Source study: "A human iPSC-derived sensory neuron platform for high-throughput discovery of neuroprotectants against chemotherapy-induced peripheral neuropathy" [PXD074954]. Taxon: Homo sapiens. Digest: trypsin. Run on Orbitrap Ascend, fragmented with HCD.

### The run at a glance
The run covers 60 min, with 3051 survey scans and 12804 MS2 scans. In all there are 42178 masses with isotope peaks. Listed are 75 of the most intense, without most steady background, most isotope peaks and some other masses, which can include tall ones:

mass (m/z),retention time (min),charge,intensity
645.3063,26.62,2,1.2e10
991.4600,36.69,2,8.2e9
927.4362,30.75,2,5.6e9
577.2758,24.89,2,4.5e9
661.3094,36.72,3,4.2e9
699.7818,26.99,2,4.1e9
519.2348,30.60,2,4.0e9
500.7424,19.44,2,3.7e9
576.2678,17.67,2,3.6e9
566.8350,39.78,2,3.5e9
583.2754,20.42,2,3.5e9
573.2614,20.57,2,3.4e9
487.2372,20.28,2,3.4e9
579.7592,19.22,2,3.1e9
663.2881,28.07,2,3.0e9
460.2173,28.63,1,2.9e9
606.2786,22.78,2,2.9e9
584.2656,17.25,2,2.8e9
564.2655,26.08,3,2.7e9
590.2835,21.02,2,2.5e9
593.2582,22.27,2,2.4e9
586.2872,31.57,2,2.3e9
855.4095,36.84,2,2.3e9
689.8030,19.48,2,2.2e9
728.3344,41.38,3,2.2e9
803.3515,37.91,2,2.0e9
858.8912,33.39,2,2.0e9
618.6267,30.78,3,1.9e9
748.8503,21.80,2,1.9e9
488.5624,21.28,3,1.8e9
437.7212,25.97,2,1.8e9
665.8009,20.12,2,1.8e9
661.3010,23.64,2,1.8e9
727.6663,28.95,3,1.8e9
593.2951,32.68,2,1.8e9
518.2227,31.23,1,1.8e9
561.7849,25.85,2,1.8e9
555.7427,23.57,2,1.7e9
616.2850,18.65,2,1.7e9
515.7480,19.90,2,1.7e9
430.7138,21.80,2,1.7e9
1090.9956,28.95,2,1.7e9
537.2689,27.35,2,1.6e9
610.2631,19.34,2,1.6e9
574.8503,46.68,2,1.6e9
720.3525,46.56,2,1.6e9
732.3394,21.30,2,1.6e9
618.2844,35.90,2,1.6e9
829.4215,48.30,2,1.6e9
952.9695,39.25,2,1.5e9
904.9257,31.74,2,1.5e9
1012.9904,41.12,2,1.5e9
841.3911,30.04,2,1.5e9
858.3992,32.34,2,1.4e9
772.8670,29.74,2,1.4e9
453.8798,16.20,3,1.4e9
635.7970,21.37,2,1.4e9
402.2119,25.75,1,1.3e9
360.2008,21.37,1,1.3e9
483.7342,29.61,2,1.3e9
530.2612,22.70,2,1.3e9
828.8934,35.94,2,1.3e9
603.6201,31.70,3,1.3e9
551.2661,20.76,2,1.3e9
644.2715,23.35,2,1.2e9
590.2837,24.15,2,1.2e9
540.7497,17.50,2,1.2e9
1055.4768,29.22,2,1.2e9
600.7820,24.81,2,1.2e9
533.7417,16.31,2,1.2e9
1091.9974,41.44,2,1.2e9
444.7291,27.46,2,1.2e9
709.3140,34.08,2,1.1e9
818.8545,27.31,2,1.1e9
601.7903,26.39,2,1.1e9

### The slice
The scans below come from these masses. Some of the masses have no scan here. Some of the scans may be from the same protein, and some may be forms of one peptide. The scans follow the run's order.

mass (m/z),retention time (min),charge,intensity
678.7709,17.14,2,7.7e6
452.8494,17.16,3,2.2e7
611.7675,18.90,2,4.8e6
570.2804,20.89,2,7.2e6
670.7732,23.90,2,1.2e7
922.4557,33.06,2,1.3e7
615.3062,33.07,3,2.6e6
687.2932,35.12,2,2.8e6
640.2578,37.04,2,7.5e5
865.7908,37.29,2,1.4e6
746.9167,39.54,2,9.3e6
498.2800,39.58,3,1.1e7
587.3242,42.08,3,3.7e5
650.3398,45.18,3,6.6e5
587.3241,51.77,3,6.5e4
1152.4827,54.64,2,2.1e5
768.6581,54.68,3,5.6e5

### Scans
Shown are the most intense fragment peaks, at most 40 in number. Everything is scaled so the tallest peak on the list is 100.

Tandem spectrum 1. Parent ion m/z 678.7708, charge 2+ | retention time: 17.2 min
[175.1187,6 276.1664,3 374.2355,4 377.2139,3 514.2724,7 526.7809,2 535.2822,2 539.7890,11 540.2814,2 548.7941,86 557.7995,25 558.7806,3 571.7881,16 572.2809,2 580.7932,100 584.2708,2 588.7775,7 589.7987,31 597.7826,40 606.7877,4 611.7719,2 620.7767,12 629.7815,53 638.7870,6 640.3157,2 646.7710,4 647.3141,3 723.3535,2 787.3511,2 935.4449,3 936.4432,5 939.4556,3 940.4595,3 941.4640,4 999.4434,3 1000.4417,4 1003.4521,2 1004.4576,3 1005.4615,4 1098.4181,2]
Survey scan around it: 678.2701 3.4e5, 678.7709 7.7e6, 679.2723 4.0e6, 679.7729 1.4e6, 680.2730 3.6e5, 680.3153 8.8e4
Best hit: [+304.2071]-S[+79.9663]M[+15.9949]GS[+79.9663]HTTR, probability 0.99
Peak assignments:
ion	m/z
y1	175.1187
y2	276.1664
y3	377.2139
y4	514.2724
precursor-98(2+)	629.7815
y6-98	640.3157
precursor-64(2+)	646.7710
y7-98	787.3511

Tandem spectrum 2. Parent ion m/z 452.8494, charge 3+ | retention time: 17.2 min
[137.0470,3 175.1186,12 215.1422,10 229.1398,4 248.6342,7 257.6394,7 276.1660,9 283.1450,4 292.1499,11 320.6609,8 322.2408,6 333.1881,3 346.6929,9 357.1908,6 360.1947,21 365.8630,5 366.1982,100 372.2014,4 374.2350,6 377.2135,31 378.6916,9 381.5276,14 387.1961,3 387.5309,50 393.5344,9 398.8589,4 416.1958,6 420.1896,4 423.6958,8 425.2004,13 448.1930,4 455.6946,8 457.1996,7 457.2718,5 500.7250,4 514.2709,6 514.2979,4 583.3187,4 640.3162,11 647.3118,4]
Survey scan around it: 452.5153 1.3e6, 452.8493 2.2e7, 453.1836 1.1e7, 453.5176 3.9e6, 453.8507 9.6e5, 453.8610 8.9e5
The same neutral mass as scan 1, at another charge and at about the same time. The peaks in common include that scan's y1, y2, y3 and y4.
Best hit: [+304.2071]-S[+79.9663]M[+15.9949]GS[+79.9663]HTTR, probability 0.99
Peak assignments:
ion	m/z
y1	175.1186
y4-18(2+)	248.6342
y4(2+)	257.6394
y2	276.1660
y5-98(2+)	292.1499
y6-98(2+)	320.6609
y3	377.2135
precursor-98(3+)	420.1896
y4	514.2709
y6-98	640.3162

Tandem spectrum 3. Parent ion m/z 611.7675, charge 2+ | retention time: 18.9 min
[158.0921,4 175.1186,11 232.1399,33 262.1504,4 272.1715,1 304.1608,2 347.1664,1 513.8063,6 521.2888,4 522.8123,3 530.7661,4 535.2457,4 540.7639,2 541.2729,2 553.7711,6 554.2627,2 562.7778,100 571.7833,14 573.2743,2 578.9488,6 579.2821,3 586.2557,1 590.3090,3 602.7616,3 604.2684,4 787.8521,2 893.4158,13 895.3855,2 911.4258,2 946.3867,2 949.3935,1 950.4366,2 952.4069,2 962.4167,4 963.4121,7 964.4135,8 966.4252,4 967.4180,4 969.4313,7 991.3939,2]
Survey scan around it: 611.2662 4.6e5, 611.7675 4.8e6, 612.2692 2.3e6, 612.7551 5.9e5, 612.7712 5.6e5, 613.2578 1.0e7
Best hit: [+304.2071]-TDS[+79.9663]TSDGR, probability 0.95
Peak assignments:
ion	m/z
y1-17	158.0921
y1	175.1186
y2	232.1399
y3	347.1664
b2	521.2888
y5	535.2457
precursor-98(2+)	562.7778
b3-98	590.3090
precursor-18(2+)	602.7616
y6-98	604.2684
b6-98	893.4158
b7-98	950.4366
b6	991.3939

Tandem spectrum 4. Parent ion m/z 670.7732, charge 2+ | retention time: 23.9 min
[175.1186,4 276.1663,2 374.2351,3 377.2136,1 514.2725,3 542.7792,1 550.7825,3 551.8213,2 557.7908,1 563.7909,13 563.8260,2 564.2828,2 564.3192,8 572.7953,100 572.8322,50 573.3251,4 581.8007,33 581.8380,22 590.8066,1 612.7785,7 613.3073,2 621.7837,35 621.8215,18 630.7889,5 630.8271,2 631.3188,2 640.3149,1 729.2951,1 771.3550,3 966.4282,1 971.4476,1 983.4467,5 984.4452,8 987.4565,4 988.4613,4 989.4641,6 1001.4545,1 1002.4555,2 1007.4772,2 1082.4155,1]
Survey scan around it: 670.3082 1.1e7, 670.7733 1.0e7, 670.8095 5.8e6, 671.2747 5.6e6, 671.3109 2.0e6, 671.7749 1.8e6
Relative to scan 2, this peptide measures about 15.99 Da lighter. Recurring here: that scan's y1, y2, y3 and y4.
Best hit: [+304.2071]-S[+79.9663]MGS[+79.9663]HTTR, probability 0.90
Peak assignments:
ion	m/z
y1	175.1186
y2	276.1663
y3	377.2136
y4	514.2725
precursor-98(2+)	621.7837
y6-98	640.3149
b4-98	729.2951
y7-98	771.3550

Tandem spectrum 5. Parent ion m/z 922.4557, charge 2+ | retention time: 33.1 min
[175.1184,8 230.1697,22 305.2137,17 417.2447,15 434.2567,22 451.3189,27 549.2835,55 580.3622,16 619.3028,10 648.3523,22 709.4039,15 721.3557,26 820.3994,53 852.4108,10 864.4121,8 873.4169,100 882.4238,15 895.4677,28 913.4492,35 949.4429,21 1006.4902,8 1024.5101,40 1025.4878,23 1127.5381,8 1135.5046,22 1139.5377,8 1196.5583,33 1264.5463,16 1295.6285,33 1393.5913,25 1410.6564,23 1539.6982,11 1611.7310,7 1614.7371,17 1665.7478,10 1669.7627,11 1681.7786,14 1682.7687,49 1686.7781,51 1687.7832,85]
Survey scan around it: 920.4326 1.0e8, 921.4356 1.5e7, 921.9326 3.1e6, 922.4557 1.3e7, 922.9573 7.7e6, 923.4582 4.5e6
Best hit: [+304.2071]-EDVGDEGEEEK[+304.2071], probability 0.99
Peak assignments:
ion	m/z
cleaved tag	305.2137
b1	434.2567
y1	451.3189
b2	549.2835
y2	580.3622
b3	648.3523
y3	709.4039
b5	820.3994
y5	895.4677
precursor-18(2+)	913.4492
b6	949.4429
y6	1024.5101
b8	1135.5046
y7	1139.5377
y8	1196.5583
b9	1264.5463
y9	1295.6285
b10	1393.5913
y10	1410.6564

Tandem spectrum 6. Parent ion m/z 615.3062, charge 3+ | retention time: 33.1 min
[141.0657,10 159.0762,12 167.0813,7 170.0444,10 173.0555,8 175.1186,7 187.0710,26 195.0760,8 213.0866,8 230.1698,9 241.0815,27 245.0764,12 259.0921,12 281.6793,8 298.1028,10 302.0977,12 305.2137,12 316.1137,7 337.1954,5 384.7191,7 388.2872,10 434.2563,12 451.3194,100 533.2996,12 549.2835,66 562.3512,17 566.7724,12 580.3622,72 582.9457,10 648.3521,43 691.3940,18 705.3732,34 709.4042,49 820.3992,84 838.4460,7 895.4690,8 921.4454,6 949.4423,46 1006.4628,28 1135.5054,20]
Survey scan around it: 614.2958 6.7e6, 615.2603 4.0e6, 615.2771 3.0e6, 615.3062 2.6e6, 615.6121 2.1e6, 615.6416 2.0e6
The same neutral mass as scan 5, in a different charge state and at about the same time. Recurring here: that scan's b3, b5, b6, b8, y1, y2, y3 and y5.
Best hit: [+304.2071]-EDVGDEGEEEK[+304.2071], probability 0.99
Peak assignments:
ion	m/z
int. EG-28	159.0762
int. GD	173.0555
int. EG	187.0710
int. EE-18	241.0815
int. DE	245.0764
int. EE	259.0921
y2-18(2+)	281.6793
int. EGE-18	298.1028
int. GDE	302.0977
cleaved tag	305.2137
int. EGE	316.1137
b1	434.2563
y1	451.3194
b2	549.2835
y2-18	562.3512
y2	580.3622
b3	648.3521
y3-18	691.3940
b4	705.3732
y3	709.4042
b5	820.3992
y4	838.4460
y5	895.4690
a6	921.4454
b6	949.4423
b7	1006.4628
b8	1135.5054

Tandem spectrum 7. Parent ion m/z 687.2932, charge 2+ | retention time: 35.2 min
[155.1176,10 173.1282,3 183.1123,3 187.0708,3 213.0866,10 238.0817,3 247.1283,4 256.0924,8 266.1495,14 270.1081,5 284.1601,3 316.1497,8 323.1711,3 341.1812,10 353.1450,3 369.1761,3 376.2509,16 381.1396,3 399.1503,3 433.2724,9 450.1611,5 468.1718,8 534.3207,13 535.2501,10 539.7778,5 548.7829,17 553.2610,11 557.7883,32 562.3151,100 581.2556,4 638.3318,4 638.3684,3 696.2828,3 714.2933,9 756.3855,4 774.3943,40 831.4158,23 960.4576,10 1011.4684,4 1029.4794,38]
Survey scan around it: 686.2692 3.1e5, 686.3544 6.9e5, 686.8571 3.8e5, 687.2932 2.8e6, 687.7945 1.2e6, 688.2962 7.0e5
Best hit: [+304.2071]-AGEPDGES[+79.9663]LD, probability 0.99
Peak assignments:
ion	m/z
int. GE	187.0708
int. PD	213.0866
y2	247.1283
int. PDG	270.1081
y3-98	316.1497
b1	376.2509
int. GEPD	399.1503
b2	433.2724
a3	534.3207
b3	562.3151
y7-98	714.2933
b5-18	756.3855
b5	774.3943
b6	831.4158
b7	960.4576
b8-98	1029.4794

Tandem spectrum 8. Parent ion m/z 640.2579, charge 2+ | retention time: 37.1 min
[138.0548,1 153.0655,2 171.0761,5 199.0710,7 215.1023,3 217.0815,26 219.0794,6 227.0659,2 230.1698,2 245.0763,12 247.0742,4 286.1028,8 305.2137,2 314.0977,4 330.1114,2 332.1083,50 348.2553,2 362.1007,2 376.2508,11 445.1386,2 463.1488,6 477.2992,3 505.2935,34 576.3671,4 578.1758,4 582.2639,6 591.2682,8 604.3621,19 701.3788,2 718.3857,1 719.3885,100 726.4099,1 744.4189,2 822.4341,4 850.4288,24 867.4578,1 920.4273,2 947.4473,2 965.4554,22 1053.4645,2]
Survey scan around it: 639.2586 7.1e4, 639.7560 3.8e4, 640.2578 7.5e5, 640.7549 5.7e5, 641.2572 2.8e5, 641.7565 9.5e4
Best hit: [+304.2071]-AEVDMDT[+79.9663]D, probability 0.99
Peak assignments:
ion	m/z
int. VD	215.1023
y2-98	217.0815
int. DM-28	219.0794
int. DM	247.0742
cleaved tag	305.2137
y3-98	332.1083
a1	348.2553
int. DMD	362.1007
b1	376.2508
y4-98	463.1488
a2	477.2992
b2	505.2935
a3	576.3671
y5-98	578.1758
precursor-98(2+)	591.2682
b3	604.3621
b4-18	701.3788
b4	719.3885
a5	822.4341
b5	850.4288
b6-18	947.4473
b6	965.4554

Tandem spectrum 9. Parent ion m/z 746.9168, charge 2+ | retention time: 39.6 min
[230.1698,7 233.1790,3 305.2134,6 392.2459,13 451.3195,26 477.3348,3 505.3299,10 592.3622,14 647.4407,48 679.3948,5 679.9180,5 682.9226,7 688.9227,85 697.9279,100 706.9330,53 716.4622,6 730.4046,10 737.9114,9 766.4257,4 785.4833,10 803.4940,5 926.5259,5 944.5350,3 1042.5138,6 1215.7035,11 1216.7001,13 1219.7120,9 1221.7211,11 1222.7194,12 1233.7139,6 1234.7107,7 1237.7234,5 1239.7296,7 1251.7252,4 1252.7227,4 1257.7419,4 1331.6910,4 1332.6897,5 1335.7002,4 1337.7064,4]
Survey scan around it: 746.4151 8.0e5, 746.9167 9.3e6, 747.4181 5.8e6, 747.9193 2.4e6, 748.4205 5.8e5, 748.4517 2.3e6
Best hit: [+304.2071]-SLSSS[+79.9663]PVK[+304.2071], probability 0.99
Peak assignments:
ion	m/z
cleaved tag	305.2134
b1	392.2459
y1	451.3195
a2	477.3348
b2	505.3299
b3	592.3622
y3	647.4407
b4	679.3948
precursor-98(2+)	697.9279
y4-98	716.4622
precursor-18(2+)	737.9114
y5-98	803.4940
b7-98	944.5350
b7	1042.5138

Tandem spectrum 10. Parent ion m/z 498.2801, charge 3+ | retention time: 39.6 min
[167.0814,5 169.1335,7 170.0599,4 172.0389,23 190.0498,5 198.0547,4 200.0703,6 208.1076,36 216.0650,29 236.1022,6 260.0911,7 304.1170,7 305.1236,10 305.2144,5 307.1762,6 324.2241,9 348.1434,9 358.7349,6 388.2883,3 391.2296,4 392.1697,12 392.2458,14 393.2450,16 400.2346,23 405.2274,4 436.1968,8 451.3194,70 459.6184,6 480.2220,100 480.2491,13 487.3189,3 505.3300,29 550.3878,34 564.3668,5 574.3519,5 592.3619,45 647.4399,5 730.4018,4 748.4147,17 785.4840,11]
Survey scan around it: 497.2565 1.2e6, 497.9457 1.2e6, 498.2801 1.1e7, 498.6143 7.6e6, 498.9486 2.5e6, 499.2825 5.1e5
Same neutral mass as scan 9, at another charge and at about the same time. Recurring here: that scan's b1, b2, b3, y1 and y3.
Best hit: [+304.2071]-SLSSS[+79.9663]PVK[+304.2071], probability 0.95
Peak assignments:
ion	m/z
cleaved tag	305.2144
y3(2+)	324.2241
y4-98(2+)	358.7349
b1	392.2458
y1	451.3194
b2-18	487.3189
b2	505.3300
y2	550.3878
a3	564.3668
b3-18	574.3519
b3	592.3619
y3	647.4399
b5-98	748.4147

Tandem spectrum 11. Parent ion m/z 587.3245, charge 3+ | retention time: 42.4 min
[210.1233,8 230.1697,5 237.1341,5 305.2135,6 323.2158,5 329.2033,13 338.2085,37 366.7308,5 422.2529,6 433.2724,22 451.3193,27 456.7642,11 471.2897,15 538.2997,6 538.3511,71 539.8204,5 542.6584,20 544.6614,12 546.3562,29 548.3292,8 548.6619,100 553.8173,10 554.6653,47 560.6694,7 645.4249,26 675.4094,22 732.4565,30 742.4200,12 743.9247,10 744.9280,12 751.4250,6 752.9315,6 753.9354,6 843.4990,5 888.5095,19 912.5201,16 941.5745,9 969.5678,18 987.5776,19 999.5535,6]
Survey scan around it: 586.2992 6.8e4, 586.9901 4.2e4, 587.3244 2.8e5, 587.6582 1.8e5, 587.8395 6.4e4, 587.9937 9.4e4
Best hit: [+304.2071]-QLVSSS[+79.9663]VHSK[+304.2071], probability 0.85 / [+304.2071]-QLVSS[+79.9663]SVHSK[+304.2071], probability 0.15
Peak assignments under the best match:
ion	m/z
int. VH	237.1341
cleaved tag	305.2135
y3-18(2+)	329.2033
y3(2+)	338.2085
y5-98(2+)	422.2529
b1	433.2724
y1	451.3193
y2	538.3511
b2	546.3562
precursor-98(3+)	554.6653
b3	645.4249
y3	675.4094
b4	732.4565
y5-98	843.4990
b6-98	888.5095
b7-98	987.5776

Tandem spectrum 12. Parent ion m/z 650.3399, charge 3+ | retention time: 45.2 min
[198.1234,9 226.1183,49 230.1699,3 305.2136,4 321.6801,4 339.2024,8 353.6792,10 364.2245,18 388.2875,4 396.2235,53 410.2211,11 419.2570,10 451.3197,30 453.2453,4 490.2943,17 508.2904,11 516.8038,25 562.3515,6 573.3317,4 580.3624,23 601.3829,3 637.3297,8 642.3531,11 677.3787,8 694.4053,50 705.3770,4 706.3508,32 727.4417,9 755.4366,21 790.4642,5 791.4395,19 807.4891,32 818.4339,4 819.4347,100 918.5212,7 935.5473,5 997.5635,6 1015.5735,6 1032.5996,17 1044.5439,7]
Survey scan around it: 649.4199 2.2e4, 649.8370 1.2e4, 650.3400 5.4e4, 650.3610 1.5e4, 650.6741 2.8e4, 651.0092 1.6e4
Best hit: [+304.2071]-NAM[+15.9949]S[+79.9663]LPQLNEK[+304.2071], probability 0.99
Peak assignments:
ion	m/z
int. PQ-28	198.1234
int. PQ	226.1183
cleaved tag	305.2136
int. LPQ	339.2024
b1	419.2570
y1	451.3197
int. PQLN	453.2453
b2	490.2943
y6-17(2+)	508.2904
y6(2+)	516.8038
y2-18	562.3515
b3-64	573.3317
y2	580.3624
b3	637.3297
y3-17	677.3787
y3	694.4053
b4-98	706.3508
y4-17	790.4642
y4	807.4891
b5-98	819.4347
y5-17	918.5212
y5	935.5473
y6-17	1015.5735
y6	1032.5996
b7-98	1044.5439

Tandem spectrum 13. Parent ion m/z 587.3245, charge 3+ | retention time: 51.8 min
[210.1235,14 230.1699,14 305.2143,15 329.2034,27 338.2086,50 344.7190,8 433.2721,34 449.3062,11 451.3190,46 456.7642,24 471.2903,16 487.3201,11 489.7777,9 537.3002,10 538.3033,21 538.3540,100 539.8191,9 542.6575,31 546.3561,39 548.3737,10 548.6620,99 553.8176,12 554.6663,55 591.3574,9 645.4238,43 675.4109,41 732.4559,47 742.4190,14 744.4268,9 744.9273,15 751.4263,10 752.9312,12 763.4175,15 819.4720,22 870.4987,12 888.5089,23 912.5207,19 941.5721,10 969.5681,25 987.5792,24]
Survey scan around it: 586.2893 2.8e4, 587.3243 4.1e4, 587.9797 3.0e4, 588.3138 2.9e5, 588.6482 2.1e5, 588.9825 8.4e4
The same precursor as scan 11, but 9 min later. A modification may sit on another residue here, which would move the fragments between the two sites. Shared peaks include scan 11's b1, b2, b3, b4, y1, y2, y3 and y3(2+).
Best hit: [+304.2071]-QLVSS[+79.9663]SVHSK[+304.2071], probability 0.55 / [+304.2071]-QLVSSS[+79.9663]VHSK[+304.2071], probability 0.40
Peak assignments under the best match:
ion	m/z
cleaved tag	305.2143
y3-18(2+)	329.2034
y3(2+)	338.2086
b1	433.2721
y1	451.3190
y2	538.3540
b2	546.3561
precursor-98(3+)	554.6663
b3	645.4238
y3	675.4109
b4	732.4559
b6-98	888.5089
b7-98	987.5792

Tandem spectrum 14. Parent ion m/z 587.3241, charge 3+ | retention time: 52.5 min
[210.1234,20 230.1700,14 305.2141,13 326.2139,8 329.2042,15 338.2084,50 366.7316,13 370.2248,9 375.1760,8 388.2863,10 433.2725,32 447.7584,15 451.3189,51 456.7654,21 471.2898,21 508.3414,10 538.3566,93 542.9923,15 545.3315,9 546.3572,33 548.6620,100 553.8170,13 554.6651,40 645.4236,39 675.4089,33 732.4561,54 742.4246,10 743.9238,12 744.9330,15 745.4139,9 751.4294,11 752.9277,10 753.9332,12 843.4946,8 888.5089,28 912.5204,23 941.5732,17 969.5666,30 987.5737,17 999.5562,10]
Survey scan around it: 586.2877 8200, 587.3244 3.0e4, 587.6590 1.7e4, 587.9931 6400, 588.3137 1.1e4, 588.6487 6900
The same precursor as scan 11, but 10 min later. The peaks in common include scan 11's b1, b2, b3, b4, y1, y2, y3 and y3(2+).
Best hit: [+304.2071]-QLVSSS[+79.9663]VHSK[+304.2071], probability 0.60 / [+304.2071]-QLVSS[+79.9663]SVHSK[+304.2071], probability 0.35
Peak assignments under the best match:
ion	m/z
cleaved tag	305.2141
y3-18(2+)	329.2042
y3(2+)	338.2084
b1	433.2725
y1	451.3189
y2	538.3566
b2	546.3572
precursor-98(3+)	554.6651
b3	645.4236
y3	675.4089
b4	732.4561
y5-98	843.4946
b6-98	888.5089
b7-98	987.5737

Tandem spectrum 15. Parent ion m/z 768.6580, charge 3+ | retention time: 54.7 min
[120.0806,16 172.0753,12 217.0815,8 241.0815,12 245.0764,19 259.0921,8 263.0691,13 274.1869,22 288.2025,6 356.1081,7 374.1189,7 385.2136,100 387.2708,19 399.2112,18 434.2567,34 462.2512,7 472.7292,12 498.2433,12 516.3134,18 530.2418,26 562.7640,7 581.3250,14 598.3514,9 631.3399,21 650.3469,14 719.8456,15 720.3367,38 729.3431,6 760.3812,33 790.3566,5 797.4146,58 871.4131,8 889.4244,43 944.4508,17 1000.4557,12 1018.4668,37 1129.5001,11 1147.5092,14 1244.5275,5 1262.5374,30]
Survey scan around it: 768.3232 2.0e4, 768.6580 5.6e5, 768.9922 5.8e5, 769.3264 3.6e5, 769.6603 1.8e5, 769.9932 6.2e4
Best hit: [+304.2071]-EFS[+79.9663]FM[+15.9949]DEEEEDEIRV, probability 0.99
Peak assignments:
ion	m/z
imm F	120.0806
int. DE-28	217.0815
int. EE-18	241.0815
int. DE	245.0764
int. EE	259.0921
int. M[+15.9949]D	263.0691
y2	274.1869
int. DEE-18	356.1081
int. DEE	374.1189
y3	387.2708
b1	434.2567
y4	516.3134
b2	581.3250
y5	631.3399
b3-98	650.3469
y6	760.3812
b4-98	797.4146
y7-18	871.4131
y7	889.4244
b5-98	944.4508
y8-18	1000.4557
y8	1018.4668
y9-18	1129.5001
y9	1147.5092
y10-18	1244.5275
y10	1262.5374

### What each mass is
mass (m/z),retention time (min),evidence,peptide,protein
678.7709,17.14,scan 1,[+304.2071]-S[+79.9663]M[+15.9949]GS[+79.9663]HTTR,CDC42EP4
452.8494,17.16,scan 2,[+304.2071]-S[+79.9663]M[+15.9949]GS[+79.9663]HTTR,CDC42EP4
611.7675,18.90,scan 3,[+304.2071]-TDS[+79.9663]TSDGR,DYNC1H1
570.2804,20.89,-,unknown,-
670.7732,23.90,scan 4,[+304.2071]-S[+79.9663]MGS[+79.9663]HTTR,CDC42EP4
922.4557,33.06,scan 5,[+304.2071]-EDVGDEGEEEK[+304.2071],DYNC1H1
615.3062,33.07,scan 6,[+304.2071]-EDVGDEGEEEK[+304.2071],DYNC1H1
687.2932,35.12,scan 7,[+304.2071]-AGEPDGES[+79.9663]LD,CDC42EP4
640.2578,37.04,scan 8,[+304.2071]-AEVDMDT[+79.9663]D,DYNC1H1
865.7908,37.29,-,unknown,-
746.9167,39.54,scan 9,[+304.2071]-SLSSS[+79.9663]PVK[+304.2071],CDC42EP4
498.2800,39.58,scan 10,[+304.2071]-SLSSS[+79.9663]PVK[+304.2071],CDC42EP4
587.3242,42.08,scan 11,[+304.2071]-QLVSSS[+79.9663]VHSK[+304.2071] (site uncertain),CDC42EP4
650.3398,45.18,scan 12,[+304.2071]-NAM[+15.9949]S[+79.9663]LPQLNEK[+304.2071],CDC42EP4
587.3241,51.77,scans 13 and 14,[+304.2071]-QLVSSS[+79.9663]VHSK[+304.2071] (site uncertain),CDC42EP4
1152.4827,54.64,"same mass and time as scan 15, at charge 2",[+304.2071]-EFS[+79.9663]FM[+15.9949]DEEEEDEIRV,CDC42EP4
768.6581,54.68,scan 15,[+304.2071]-EFS[+79.9663]FM[+15.9949]DEEEEDEIRV,CDC42EP4

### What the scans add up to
- Scans 1, 2, 4, 7, 9, 10, 11, 12, 13, 14 and 15: 6 peptides of Cdc42 effector protein 4 (CDC42EP4, Q9H3Q1). These scans cover residues 6-15, 57-66, 115-125, 138-145, 298-305 and 342-356 of its 356 residues.
- Scans 3, 5, 6 and 8: 3 peptides of Cytoplasmic dynein 1 heavy chain 1 (DYNC1H1, Q14204). These scans cover residues 86-96, 934-941 and 4366-4373 of its 4646 residues.